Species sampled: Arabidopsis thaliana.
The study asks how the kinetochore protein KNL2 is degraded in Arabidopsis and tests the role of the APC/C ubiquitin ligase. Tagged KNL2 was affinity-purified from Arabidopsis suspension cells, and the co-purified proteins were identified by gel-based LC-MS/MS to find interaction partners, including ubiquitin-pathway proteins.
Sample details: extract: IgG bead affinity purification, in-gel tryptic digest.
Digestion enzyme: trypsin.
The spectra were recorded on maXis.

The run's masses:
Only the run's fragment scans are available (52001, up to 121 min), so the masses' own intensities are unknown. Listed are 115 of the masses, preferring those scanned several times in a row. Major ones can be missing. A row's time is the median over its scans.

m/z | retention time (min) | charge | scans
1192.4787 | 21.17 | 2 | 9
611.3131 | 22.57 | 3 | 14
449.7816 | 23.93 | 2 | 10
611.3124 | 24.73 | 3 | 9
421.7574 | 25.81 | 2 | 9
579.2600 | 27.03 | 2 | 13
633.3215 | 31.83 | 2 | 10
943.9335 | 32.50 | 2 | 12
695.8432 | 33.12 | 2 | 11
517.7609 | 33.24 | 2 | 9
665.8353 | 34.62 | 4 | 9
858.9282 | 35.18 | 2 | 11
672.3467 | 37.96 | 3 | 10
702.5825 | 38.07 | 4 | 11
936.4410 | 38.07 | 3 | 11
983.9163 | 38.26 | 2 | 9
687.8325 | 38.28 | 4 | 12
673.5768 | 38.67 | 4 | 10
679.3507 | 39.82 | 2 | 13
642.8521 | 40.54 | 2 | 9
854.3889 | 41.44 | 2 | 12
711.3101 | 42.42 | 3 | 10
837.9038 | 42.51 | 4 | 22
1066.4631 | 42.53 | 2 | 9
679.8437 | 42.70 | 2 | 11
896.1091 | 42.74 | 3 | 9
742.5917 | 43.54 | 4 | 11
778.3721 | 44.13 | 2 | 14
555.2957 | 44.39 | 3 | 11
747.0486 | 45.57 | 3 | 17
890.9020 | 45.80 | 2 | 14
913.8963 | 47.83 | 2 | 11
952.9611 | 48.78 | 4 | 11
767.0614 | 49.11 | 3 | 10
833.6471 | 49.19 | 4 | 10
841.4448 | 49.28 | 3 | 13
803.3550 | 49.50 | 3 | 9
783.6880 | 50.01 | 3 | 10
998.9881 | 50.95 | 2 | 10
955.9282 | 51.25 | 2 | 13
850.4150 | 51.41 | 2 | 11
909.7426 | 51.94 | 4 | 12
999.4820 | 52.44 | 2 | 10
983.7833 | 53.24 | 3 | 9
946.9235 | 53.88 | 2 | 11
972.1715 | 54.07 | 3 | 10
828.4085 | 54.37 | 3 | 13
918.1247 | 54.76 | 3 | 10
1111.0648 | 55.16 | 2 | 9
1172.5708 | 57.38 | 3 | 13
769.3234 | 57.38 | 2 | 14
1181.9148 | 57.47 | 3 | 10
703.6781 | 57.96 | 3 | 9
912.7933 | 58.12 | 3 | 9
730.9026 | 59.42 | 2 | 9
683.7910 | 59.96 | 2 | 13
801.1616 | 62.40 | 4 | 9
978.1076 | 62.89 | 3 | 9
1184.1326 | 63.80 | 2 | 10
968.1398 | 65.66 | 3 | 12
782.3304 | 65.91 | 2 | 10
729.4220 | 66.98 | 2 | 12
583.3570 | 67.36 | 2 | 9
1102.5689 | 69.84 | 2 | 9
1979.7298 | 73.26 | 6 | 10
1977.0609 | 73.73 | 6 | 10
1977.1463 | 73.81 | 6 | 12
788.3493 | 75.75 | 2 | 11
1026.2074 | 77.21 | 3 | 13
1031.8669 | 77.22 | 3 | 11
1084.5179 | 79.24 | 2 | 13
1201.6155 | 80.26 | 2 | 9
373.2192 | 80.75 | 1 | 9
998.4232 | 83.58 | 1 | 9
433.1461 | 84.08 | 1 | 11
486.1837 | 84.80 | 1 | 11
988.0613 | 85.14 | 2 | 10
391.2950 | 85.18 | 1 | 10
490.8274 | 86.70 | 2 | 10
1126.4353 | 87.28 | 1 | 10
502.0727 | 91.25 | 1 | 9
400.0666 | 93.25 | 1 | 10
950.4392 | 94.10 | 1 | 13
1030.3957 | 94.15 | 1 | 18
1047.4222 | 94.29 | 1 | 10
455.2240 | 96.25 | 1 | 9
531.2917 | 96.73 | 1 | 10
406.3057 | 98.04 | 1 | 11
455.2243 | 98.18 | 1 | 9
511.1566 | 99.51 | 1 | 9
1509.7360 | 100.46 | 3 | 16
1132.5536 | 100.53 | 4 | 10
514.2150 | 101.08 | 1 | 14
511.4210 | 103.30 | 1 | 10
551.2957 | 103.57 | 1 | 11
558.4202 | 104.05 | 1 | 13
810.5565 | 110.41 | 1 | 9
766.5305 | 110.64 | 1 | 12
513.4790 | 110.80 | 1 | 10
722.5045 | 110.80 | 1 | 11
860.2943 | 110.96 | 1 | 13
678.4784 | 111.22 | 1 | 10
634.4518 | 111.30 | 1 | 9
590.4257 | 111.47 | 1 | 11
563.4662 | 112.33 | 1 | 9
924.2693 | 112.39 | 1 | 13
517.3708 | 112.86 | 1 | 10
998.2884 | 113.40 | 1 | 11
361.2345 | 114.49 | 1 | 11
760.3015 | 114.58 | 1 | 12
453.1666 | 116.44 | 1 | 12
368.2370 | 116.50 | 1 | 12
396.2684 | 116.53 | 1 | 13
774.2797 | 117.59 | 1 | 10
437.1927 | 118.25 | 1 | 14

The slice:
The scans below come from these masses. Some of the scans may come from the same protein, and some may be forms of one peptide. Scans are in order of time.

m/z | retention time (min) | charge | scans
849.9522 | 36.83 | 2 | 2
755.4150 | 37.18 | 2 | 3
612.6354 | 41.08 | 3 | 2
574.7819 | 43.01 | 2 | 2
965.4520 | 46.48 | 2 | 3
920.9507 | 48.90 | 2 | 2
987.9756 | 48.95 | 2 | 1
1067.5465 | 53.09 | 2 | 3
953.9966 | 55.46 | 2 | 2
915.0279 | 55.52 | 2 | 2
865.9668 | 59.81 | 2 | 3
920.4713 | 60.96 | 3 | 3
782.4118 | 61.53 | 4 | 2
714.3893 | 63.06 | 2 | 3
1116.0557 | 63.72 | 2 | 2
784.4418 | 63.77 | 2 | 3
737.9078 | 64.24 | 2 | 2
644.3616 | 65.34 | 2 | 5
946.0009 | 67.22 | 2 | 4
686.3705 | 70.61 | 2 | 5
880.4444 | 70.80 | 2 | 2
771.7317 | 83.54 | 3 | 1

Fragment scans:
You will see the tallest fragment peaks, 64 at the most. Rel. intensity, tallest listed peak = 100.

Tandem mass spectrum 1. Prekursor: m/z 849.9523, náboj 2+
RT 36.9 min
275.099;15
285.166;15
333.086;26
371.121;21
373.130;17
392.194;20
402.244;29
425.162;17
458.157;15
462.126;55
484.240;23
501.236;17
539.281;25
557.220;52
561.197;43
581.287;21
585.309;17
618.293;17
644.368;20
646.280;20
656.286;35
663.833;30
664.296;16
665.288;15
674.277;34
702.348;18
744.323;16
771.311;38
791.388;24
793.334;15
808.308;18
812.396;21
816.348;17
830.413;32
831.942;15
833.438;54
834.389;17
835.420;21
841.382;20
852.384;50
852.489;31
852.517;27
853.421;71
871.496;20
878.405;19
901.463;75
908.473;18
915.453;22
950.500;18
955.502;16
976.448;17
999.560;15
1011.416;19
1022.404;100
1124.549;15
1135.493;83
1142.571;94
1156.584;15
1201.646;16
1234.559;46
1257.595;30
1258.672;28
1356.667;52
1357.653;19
Fragment assignments: 402.244 y_3 +QVR | 644.368 y_5 +EI | 871.496 y_7 +QV | 999.560 y_8 +Q | 1201.646 y_10 +TT | 1258.672 y_11 +G | 581.287 b_6-H2O
Ranking:
1. EPLTGTTQQVEIQVR (prob. 90%)
Protein: Aspartate--tRNA ligase 2, cytoplasmic (IBI1, Q9M084)

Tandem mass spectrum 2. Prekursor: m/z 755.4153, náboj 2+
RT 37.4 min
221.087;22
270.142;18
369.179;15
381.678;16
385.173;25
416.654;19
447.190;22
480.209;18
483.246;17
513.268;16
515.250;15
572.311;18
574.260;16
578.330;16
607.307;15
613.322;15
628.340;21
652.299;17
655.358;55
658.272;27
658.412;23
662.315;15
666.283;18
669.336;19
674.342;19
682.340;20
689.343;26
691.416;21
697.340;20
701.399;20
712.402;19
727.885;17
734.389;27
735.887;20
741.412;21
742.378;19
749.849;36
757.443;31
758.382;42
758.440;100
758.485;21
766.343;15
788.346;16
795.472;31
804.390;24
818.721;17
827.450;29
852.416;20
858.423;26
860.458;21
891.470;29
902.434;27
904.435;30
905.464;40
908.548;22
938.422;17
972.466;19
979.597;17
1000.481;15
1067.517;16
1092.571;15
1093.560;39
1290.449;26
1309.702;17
Fragment assignments: 658.412 y_6 | 795.472 y_7 +H | 908.548 y_8 +I | 979.597 y_9 +A | 1309.702 y_12 +SDQ | 655.358 y_12++ | 852.416 b_8 | 270.142 b_3-H2O | 385.173 b_4-H2O | 697.340 b_7-H2O
Ranking:
1. TVSDQAIHLDLVAK (prob. 90%)
Protein: Large ribosomal subunit protein mL101 (rPPR4) (At1g60770, O22714)

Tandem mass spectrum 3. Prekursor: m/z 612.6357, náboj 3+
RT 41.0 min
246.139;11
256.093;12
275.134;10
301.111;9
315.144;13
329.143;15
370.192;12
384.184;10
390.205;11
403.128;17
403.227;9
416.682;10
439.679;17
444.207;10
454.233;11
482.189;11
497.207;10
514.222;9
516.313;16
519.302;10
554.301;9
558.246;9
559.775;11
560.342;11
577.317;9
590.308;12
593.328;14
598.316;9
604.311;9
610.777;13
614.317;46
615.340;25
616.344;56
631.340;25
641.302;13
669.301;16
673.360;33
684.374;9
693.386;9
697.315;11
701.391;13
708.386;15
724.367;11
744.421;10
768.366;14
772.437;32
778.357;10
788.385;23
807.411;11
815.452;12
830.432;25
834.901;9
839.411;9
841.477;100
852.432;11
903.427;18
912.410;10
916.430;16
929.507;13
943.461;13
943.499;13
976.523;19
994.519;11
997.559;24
Fragment assignments: 403.227 y_3 +LDR | 516.313 y_4 +L | 631.340 y_5 +D | 744.421 y_6 +I | 841.477 y_7 +P | 997.559 y_9 +GV | 616.344 y_11++ +PH | 708.386 y_13++ +PS | 839.411 y_15++ +DM(+15.99) | 614.317 y_5-NH3 | 807.411 y_15-CH4SO++ | 256.093 b_3-H2O | 403.128 b_4-H2O | 439.679 b_9-H2O++
Ranking:
1. GTDM(+15.99)PSPHGVPIDLLDR (prob. 99%)
Protein: RuvB-like protein 1 (RIN1, Q9FMR9)

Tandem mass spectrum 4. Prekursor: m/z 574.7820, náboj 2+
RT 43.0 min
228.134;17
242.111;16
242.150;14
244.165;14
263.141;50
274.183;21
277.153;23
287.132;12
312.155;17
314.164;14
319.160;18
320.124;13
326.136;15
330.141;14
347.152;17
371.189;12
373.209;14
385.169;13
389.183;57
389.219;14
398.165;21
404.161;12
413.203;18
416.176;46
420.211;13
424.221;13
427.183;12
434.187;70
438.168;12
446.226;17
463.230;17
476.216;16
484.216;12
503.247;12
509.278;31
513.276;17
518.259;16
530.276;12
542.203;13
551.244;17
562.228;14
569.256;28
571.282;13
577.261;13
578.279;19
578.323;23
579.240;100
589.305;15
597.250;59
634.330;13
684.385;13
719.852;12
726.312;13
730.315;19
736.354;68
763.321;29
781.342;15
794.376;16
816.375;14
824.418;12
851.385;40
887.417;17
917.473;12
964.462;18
Fragment assignments: 274.183 y_2 +VR | 389.219 y_3 +D | 518.259 y_4 +E | 589.305 y_5 +A | 736.354 y_6 +F | 851.385 y_7 +D | 964.462 y_8 +L | 413.203 b_4 | 571.282 y_5-H2O
Ranking:
1. SPLDFAEDVR (prob. 99%)
Protein: Transcription factor GTE5, chloroplastic (GTE5, Q8H1D7)

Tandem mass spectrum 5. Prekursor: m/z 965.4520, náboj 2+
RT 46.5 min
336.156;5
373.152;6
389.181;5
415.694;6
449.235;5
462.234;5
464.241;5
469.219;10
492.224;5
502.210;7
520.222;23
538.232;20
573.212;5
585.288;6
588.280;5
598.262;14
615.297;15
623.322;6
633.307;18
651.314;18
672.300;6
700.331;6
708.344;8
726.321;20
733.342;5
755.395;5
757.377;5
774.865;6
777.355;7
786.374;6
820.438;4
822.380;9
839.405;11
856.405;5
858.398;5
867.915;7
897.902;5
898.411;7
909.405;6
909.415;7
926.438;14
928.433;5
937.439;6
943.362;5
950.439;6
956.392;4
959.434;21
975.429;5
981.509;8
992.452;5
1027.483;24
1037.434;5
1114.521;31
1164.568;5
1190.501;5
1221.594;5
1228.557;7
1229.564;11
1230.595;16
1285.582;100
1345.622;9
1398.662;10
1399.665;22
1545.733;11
Fragment assignments: 1230.595 y_11 | 1345.622 y_12 +D | 585.288 b_6 | 502.210 y_9-NH3++ | 856.405 y_16-H2O++
Ranking:
1. EAGVEVDPLGDLNTESER (prob. 60%)
Protein: Aspartate--tRNA ligase 2, cytoplasmic (IBI1, Q9M084), if the peptide is right

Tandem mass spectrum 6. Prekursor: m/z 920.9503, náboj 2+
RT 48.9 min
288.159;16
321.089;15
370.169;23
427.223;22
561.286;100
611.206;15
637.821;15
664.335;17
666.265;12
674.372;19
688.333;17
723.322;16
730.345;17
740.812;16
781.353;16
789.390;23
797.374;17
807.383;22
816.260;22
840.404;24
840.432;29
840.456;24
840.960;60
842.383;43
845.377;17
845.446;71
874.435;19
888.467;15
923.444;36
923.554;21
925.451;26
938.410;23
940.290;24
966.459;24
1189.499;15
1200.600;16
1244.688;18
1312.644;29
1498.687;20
Fragment assignments: 561.286 y_5 | 674.372 y_6 +L | 789.390 y_7 +D | 888.467 y_8 +V | 1312.644 y_11 +NYF | 1498.687 y_13 +GE
Ranking:
1. GITAGENYFVDLPETSK (prob. 90%)
Protein: a variant or close relative of Large ribosomal subunit protein mL101 (rPPR4) (At1g60770, O22714)

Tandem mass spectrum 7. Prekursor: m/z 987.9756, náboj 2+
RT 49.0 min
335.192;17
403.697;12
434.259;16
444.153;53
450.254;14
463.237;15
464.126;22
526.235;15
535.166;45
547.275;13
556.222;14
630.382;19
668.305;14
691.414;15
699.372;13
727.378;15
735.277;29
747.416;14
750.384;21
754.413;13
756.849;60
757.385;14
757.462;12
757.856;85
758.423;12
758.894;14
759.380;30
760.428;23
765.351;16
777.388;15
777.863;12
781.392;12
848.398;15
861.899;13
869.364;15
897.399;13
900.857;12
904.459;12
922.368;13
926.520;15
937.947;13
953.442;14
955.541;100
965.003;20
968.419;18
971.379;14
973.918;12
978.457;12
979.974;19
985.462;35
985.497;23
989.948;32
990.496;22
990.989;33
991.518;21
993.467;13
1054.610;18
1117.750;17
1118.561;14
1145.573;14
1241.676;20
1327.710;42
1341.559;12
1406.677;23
Fragment assignments: 335.192 y_3 +STK | 434.259 y_4 +V | 630.382 y_6 +PV | 955.541 y_9 +PVE | 1054.610 y_10 +V | 1327.710 y_13 +SGE | 464.126 b_3 +(+42.01)-M(+15.99)NC(+57.02) | 535.166 b_4 +A | 735.277 b_6 +IS | 747.416 y_15-H2O++
Ranking:
1. (+42.01)-M(+15.99)NC(+57.02)AISGEVPVEPVVSTK (prob. 99%)
Protein: Pre-mRNA-processing factor 19 homolog 2 (PRP19B, O22785)

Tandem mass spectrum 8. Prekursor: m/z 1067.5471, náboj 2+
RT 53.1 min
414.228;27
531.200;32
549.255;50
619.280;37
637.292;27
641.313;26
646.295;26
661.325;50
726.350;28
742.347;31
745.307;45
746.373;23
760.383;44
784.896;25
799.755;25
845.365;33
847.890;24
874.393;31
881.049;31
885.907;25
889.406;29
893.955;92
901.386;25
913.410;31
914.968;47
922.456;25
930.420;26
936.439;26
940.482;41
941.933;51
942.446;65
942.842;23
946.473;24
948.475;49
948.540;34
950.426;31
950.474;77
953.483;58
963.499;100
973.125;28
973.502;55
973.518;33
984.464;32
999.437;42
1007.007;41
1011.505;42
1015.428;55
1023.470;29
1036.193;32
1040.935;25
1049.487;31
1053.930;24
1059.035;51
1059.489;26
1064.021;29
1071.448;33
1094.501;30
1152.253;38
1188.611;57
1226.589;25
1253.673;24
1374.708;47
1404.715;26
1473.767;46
Fragment assignments: 1188.611 y_11 | 1374.708 y_13 +SV | 1473.767 y_14 +V | 893.955 y_17++ +PSE | 661.325 b_6 | 760.383 b_7 +V | 946.473 b_9 +SV | 1059.035 prec-NH3++
Ranking:
1. FLSPSEVSVDTIDGENVVVK (prob. 60%)
Protein: Dihydrolipoyl dehydrogenase 2, mitochondrial (LPD2, Q9M5K2), if the peptide is right

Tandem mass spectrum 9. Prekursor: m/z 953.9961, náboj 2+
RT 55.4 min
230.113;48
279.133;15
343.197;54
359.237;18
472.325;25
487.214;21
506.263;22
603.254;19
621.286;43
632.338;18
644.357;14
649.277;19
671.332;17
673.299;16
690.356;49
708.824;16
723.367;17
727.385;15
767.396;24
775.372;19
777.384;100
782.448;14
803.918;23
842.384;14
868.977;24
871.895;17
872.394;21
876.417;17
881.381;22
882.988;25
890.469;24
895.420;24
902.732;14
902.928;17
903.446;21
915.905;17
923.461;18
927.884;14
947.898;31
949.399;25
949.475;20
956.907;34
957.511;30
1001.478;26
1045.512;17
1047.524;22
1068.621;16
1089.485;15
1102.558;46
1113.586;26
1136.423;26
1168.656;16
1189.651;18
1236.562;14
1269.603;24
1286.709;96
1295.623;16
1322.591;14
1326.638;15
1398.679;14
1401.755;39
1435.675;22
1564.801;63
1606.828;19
Fragment assignments: 359.237 y_3 +AIR | 472.325 y_4 +I | 1189.651 y_10 | 1286.709 y_11 +P | 1564.801 y_13 +YD | 230.113 b_2 +TQ | 343.197 b_3 +I | 506.263 b_4 +Y | 621.286 b_5 +D | 1322.591 b_11 | 1435.675 b_12 +I
Ranking:
1. TQIYDPSEM(+15.99)IQIIAIR (prob. 99%)
Protein: RuvB-like protein 1 (RIN1, Q9FMR9)

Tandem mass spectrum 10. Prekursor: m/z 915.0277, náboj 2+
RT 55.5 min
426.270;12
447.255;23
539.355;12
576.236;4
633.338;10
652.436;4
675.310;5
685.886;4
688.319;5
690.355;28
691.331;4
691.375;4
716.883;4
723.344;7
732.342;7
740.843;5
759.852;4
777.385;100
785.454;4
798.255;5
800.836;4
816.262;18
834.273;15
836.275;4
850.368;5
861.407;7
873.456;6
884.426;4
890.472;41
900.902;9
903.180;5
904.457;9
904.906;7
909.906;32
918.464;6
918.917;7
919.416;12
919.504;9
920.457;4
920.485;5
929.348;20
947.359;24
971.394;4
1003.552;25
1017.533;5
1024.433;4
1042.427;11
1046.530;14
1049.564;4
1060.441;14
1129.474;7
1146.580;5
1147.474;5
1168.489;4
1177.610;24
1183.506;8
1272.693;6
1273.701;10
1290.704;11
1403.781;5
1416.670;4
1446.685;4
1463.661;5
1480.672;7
Fragment assignments: 1049.564 y_9 | 1177.610 y_11 +GA | 1290.704 y_12 +I | 1403.781 y_13 +L | 426.270 b_4 | 539.355 b_5 +L | 652.436 b_6 +I | 1272.693 y_12-H2O
Ranking:
1. IVNVLIGAYAQEGLIQK (prob. 90%)
Protein: Large ribosomal subunit protein mL101 (rPPR4) (At1g60770, O22714)

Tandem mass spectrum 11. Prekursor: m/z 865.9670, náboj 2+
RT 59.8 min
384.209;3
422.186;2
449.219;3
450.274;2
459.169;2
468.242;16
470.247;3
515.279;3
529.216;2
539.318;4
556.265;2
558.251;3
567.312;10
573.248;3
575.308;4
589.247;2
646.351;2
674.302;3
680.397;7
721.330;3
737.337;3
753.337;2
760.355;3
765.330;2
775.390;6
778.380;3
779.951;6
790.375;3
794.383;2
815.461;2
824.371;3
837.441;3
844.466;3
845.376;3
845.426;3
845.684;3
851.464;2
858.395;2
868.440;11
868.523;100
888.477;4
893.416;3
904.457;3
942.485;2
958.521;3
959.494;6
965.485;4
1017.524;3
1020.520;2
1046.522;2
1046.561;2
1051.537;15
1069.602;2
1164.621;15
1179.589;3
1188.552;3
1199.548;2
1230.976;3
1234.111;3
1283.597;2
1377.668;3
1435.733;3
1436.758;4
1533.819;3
Fragment assignments: 575.308 y_6 | 646.351 y_7 +A | 775.390 y_8 +E | 888.477 y_9 +I | 1051.537 y_10 +Y | 1164.621 y_11 +I | 1435.733 y_14 +GDV | 468.242 b_5 | 567.312 b_6 +V | 680.397 b_7 +I | 539.318 a_6
Ranking:
1. (+26.02)-VAVGDVIYIEANSGAVK (prob. 90%)
Protein: RuvB-like protein 1 (RIN1, Q9FMR9)

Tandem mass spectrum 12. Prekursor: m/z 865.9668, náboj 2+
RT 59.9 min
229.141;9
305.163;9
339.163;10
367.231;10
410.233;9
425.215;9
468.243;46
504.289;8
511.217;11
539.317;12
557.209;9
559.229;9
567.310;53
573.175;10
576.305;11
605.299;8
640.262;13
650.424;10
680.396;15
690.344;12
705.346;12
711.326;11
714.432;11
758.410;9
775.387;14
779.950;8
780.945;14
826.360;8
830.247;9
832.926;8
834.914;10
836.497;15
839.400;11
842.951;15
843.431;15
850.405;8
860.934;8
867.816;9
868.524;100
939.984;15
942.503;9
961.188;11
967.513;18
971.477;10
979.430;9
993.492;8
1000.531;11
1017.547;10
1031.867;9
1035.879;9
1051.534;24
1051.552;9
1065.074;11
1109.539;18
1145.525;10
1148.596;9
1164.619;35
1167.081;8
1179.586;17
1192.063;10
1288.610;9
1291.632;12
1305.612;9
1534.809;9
Fragment assignments: 775.387 y_8 | 1051.534 y_10 +YI | 1164.619 y_11 +I | 1534.809 y_15 | 468.243 b_5 | 567.310 b_6 +V | 680.396 b_7 +I | 539.317 a_6
Ranking:
1. (+26.02)-VAVGDVIYIEANSGAVK (prob. 40%)
Protein: RuvB-like protein 1 (RIN1, Q9FMR9), if the peptide is right

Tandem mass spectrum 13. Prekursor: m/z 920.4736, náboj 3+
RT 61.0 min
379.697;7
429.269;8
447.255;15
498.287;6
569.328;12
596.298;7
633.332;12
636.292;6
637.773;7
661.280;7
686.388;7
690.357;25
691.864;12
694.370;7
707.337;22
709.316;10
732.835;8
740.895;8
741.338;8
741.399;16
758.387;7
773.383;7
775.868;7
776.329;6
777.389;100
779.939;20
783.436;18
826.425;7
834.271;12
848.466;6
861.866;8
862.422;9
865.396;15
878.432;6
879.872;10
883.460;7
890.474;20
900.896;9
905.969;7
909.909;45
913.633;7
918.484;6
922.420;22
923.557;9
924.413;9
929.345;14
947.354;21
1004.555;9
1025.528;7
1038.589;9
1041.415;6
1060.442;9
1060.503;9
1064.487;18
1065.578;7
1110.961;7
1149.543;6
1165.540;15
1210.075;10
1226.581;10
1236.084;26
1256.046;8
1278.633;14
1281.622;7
Fragment assignments: 707.337 y_6 | 1064.487 y_9 +DEL | 1165.540 y_10 +T | 1278.633 y_11 +I | 783.436 b_7 | 1038.589 b_10 +AAL | 691.864 b_14++ | 741.399 b_15++ +V | 848.466 b_17++ +IT | 905.969 b_18++ +D | 773.383 y_14-H2O++
Ranking:
1. KANLQDLAALTGGEVITDELGM(+15.99)NLEK (prob. 90%)
Protein: Chaperonin CPN60, mitochondrial (CPN60, P29197)

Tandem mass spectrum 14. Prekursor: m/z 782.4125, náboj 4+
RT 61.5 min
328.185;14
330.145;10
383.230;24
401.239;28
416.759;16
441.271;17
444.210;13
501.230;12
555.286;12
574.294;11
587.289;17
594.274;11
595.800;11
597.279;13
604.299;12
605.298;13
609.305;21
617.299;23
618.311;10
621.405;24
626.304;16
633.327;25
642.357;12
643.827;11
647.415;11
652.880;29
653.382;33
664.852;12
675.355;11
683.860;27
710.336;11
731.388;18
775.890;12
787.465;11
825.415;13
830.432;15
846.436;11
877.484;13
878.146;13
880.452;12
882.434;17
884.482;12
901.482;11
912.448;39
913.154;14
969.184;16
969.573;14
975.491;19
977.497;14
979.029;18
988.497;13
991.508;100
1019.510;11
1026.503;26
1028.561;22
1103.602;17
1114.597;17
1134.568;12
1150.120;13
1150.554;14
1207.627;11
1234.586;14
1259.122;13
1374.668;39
Fragment assignments: 642.357 y_6 | 830.432 y_8 +ST | 664.852 y_13++ | 979.029 y_18++ | 1028.561 y_19++ +V | 1114.597 y_21++ +TA | 1150.120 y_22++ +A | 1207.627 y_23++ +D | 328.185 b_3 +DVI
Ranking:
1. DVIATGGVDATAVLFDRPSGQILSTLTGHSK (prob. 90%)
Protein: Pre-mRNA-processing factor 19 homolog 2 (PRP19B, O22785)

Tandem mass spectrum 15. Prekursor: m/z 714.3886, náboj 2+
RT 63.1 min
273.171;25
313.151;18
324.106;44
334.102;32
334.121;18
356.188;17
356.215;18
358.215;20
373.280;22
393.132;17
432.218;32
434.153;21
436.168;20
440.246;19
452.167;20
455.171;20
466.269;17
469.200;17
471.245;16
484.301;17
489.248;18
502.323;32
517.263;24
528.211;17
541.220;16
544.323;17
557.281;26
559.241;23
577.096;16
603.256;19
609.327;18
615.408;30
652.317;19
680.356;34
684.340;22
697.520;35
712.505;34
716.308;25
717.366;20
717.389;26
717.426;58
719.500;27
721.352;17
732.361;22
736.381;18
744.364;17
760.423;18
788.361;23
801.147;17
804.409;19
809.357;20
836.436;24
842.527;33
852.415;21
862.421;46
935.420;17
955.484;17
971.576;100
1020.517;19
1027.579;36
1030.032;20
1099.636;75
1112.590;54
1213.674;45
Fragment assignments: 373.280 y_3 +ILK | 502.323 y_4 +E | 615.408 y_5 +L | 842.527 y_7 +NL | 971.576 y_8 +E | 1099.636 y_10 +GA | 1213.674 y_11 +N | 356.215 int. LLE
Ranking:
1. DVNGAENLLEILK (prob. 99%)
Protein: Large ribosomal subunit protein mL101 (rPPR4) (At1g60770, O22714)

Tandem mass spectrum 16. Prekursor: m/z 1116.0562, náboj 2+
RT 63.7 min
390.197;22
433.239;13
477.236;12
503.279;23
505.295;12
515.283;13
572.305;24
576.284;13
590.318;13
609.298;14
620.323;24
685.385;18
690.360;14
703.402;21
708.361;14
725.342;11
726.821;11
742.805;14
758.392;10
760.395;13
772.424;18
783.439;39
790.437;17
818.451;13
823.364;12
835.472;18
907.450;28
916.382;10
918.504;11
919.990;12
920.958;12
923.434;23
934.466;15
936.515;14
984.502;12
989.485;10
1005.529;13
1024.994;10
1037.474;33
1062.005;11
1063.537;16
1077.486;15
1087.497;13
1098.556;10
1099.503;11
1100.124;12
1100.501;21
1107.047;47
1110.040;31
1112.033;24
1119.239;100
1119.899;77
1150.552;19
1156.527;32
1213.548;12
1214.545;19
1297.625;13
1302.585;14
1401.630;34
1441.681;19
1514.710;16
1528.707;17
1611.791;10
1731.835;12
Fragment assignments: 505.295 y_5 | 620.323 y_6 +N(+0.98) | 923.434 y_9 +SES | 1037.474 y_10 +N | 1150.552 y_11 +L | 1297.625 y_12 +F | 1441.681 y_14 +GS | 1528.707 y_15 +S | 390.197 b_3 +FEI | 503.279 b_4 +I | 590.318 b_5 +S | 703.402 b_6 +L | 790.437 b_7 +S | 1611.791 b_15 | 572.305 b_5-H2O | 685.385 b_6-H2O | 772.424 b_7-H2O | 1063.537 b_10-H2O | 1107.047 prec-H2O++
Ranking:
1. FEIISLSGSFLNSESN(+0.98)GTVTK (prob. 98%)
Protein: AT-hook motif nuclear-localized protein 13 (AHL13, Q940I0)

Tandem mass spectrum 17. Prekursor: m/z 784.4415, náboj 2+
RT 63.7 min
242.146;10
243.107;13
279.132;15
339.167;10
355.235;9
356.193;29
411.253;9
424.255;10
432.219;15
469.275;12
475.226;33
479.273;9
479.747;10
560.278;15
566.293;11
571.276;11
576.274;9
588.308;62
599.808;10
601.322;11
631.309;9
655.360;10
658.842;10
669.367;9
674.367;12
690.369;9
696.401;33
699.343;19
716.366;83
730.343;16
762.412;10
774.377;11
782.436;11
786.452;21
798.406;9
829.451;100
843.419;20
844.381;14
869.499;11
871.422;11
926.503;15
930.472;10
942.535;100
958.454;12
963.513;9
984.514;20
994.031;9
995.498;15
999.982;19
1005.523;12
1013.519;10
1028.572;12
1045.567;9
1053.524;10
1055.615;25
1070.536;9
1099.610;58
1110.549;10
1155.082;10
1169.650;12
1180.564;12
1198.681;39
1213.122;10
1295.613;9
Fragment assignments: 432.219 y_4 | 560.278 y_5 +Q | 786.452 y_7 +LL | 1028.572 y_9 +EL | 1099.610 y_10 +A | 1198.681 y_11 +V | 242.146 b_3 +GAI | 469.275 b_5 +QV | 669.367 b_7 +AE | 782.436 b_8 +L | 655.360 y_6-H2O
Ranking:
1. GAIQVAELLLQEGAR (prob. 99%)
Protein: Protein S-acyltransferase 24 (PAT24, Q52T38)

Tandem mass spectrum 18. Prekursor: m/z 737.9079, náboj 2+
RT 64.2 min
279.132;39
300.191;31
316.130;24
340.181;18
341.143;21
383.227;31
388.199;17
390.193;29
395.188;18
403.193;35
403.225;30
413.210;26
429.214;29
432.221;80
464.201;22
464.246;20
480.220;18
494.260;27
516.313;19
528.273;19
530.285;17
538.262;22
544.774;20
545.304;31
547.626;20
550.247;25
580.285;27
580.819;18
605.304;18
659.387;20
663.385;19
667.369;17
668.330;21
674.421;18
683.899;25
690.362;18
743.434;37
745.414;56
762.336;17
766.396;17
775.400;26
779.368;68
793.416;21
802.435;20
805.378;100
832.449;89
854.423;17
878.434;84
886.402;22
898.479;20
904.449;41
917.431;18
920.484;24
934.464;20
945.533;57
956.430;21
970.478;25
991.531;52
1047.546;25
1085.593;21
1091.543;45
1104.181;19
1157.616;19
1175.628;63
Fragment assignments: 432.221 y_5 | 545.304 y_6 +I | 745.414 y_8 +SL | 832.449 y_9 +S | 945.533 y_10 +I | 1175.628 y_12 +TE | 300.191 b_3 +SLV | 530.285 b_5 +TE | 528.273 y_6-NH3 | 1157.616 y_12-H2O | 383.227 b_4-H2O
Ranking:
1. SLVTEISSLIGGGNK (prob. 90%)
Protein: hypothetical protein (AT9943_LOCUS19617, A0A7G2FF98)

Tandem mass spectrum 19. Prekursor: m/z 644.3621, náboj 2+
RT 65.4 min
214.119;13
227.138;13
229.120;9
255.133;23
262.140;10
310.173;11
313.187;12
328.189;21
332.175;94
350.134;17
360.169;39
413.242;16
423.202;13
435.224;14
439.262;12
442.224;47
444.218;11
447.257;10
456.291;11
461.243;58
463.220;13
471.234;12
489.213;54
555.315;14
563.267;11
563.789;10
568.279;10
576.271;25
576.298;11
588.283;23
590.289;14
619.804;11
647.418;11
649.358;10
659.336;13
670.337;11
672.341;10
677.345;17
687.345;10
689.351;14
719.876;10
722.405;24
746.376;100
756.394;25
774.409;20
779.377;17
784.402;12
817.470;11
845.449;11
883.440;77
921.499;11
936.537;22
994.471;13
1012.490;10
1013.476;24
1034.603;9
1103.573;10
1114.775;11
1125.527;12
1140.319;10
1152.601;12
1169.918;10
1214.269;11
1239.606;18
Fragment assignments: 722.405 y_6 | 936.537 y_8 +TI | 255.133 b_2 +(+26.02)-LD | 817.470 y_7-H2O | 435.224 b_4-H2O | 227.138 a_2
Ranking:
1. (+26.02)-LDPTIYDALIK (prob. 35%)
Protein: RuvB-like protein 1 (RIN1, Q9FMR9), if the peptide is right

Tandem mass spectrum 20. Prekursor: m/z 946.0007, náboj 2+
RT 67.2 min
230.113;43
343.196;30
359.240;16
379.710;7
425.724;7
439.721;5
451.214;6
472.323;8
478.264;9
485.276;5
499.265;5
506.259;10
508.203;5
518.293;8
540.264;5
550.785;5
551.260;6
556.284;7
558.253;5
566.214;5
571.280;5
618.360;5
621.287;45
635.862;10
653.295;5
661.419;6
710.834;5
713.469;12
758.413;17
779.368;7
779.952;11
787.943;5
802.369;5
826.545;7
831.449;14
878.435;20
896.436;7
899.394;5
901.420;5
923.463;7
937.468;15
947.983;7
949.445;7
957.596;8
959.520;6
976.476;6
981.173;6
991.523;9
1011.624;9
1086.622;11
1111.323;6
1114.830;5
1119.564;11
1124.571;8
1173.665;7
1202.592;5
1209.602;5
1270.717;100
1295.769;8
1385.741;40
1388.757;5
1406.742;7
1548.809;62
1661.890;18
Compared with scan 9, the neutral mass is about 15.99 Da lighter. Recurring here: scan 9's b_2, b_3, b_4, b_5, y_3 and y_4. Moved by the same mass: that scan's y_10 to 1173.665, y_11 to 1270.717, y_13 to 1548.809.
Fragment assignments: 359.240 y_3 +AIR | 472.323 y_4 +I | 713.469 y_6 +QI | 826.545 y_7 +I | 957.596 y_8 +M | 1086.622 y_9 +E | 1173.665 y_10 +S | 1270.717 y_11 +P | 635.862 y_11++ | 1385.741 y_12 +D | 1548.809 y_13 +Y | 1661.890 y_14 +I | 831.449 y_14++ | 230.113 b_2 +TQ | 343.196 b_3 +I | 506.259 b_4 +Y | 621.287 b_5 +D | 478.264 a_4
Ranking:
1. TQIYDPSEMIQIIAIR (prob. 99%)
Protein: RuvB-like protein 1 (RIN1, Q9FMR9)

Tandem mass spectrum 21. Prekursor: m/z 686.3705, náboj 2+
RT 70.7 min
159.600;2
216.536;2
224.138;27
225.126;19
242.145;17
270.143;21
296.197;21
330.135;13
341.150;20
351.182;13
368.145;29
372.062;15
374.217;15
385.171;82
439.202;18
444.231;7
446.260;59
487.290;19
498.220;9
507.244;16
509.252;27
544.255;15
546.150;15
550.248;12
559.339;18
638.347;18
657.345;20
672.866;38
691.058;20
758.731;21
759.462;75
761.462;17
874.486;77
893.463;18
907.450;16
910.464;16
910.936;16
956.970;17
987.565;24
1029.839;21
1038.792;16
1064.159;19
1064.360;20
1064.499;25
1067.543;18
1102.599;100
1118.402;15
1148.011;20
Fragment assignments: 874.486 y_8 | 987.565 y_9 +I | 385.171 b_4
Ranking:
1. ASPEIGEDISLIK (prob. 50%)
Protein: hypothetical protein (AT9943_LOCUS13813, A0A5S9XM47), if the peptide is right

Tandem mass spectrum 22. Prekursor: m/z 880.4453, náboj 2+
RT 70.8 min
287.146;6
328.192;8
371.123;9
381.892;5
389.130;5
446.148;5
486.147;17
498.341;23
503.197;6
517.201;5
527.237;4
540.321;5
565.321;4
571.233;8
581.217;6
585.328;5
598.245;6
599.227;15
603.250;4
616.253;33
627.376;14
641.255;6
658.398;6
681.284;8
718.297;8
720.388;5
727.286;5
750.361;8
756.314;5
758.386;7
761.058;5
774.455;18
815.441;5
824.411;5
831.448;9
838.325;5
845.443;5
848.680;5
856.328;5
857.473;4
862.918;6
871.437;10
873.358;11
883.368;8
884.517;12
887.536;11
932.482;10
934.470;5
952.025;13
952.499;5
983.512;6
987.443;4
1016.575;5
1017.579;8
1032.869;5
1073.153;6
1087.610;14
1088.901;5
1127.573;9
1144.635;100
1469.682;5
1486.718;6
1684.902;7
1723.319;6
Fragment assignments: 498.341 y_4 | 627.376 y_5 +E | 774.455 y_6 +F | 887.536 y_7 +I | 1016.575 y_8 +E | 1087.610 y_9 +A | 1144.635 y_10 +G | 389.130 b_4 | 616.253 b_6 +NI | 873.358 b_9 +GAE | 371.123 b_4-H2O | 486.147 b_5-NH3 | 598.245 b_6-H2O | 599.227 b_6-NH3 | 727.286 b_8-NH3 | 856.328 b_9-NH3 | 871.437 prec-H2O++
Ranking:
1. N(+0.98)GTDNIGAEIFEPLIR (prob. 80%)
Protein: Large ribosomal subunit protein mL101 (rPPR4) (At1g60770, O22714), if the peptide is right

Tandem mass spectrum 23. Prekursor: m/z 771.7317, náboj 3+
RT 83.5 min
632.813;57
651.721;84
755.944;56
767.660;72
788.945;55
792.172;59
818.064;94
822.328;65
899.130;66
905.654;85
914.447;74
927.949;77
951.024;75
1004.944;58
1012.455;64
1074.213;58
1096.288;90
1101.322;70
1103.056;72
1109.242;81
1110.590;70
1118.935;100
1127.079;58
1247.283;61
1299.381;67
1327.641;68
Fragment assignments: no assignments
Ranking: no confident match

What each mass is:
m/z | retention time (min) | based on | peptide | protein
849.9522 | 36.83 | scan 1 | EPLTGTTQQVEIQVR | IBI1
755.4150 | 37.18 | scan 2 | TVSDQAIHLDLVAK | At1g60770
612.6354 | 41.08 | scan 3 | GTDM(+15.99)PSPHGVPIDLLDR | RIN1
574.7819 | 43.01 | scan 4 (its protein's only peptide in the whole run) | SPLDFAEDVR | GTE5 (rests on one peptide)
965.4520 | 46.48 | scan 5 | EAGVEVDPLGDLNTESER (uncertain) | IBI1, if the peptide is right
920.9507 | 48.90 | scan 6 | GITAGENYFVDLPETSK | a variant or close relative of At1g60770
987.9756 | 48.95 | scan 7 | (+42.01)-M(+15.99)NC(+57.02)AISGEVPVEPVVSTK | PRP19B
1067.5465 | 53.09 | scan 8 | FLSPSEVSVDTIDGENVVVK (uncertain) | LPD2, if the peptide is right
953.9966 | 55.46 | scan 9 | TQIYDPSEM(+15.99)IQIIAIR | RIN1
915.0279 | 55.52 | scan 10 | IVNVLIGAYAQEGLIQK | At1g60770
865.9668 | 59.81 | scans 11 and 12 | (+26.02)-VAVGDVIYIEANSGAVK | RIN1
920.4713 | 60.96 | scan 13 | KANLQDLAALTGGEVITDELGM(+15.99)NLEK | CPN60
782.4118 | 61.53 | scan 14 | DVIATGGVDATAVLFDRPSGQILSTLTGHSK | PRP19B
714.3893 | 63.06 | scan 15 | DVNGAENLLEILK | At1g60770
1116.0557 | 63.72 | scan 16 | FEIISLSGSFLNSESN(+0.98)GTVTK | AHL13
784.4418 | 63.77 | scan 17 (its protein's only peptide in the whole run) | GAIQVAELLLQEGAR | PAT24 (rests on one peptide)
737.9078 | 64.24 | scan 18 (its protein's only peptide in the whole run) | SLVTEISSLIGGGNK | hypothetical protein (A0A7G2FF98) (rests on one peptide)
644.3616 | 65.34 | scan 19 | (+26.02)-LDPTIYDALIK (only a guess) | RIN1, if the peptide is right
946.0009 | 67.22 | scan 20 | TQIYDPSEMIQIIAIR | RIN1
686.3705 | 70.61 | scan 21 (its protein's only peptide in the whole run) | ASPEIGEDISLIK (uncertain) | hypothetical protein (A0A5S9XM47), if the peptide is right (rests on one peptide)
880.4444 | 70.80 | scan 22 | N(+0.98)GTDNIGAEIFEPLIR (uncertain) | At1g60770, if the peptide is right
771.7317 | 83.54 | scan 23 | not assigned | -

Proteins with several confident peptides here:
- Scans 2, 6, 10 and 15: 4 peptides of Large ribosomal subunit protein mL101 (rPPR4) (At1g60770, O22714) or of its close relatives. Scan 22 may belong here too.
- Scans 3, 9, 11 and 20: 3 peptides of RuvB-like protein 1 (RIN1, Q9FMR9). These scans cover residues 188-204, 343-359 and 365-380 of its 458 residues. Scans 12 and 19 may belong here too.
- Scans 7 and 14: 2 peptides of Pre-mRNA-processing factor 19 homolog 2 (PRP19B, O22785). These scans cover residues 1-18 and 235-265 of its 525 residues.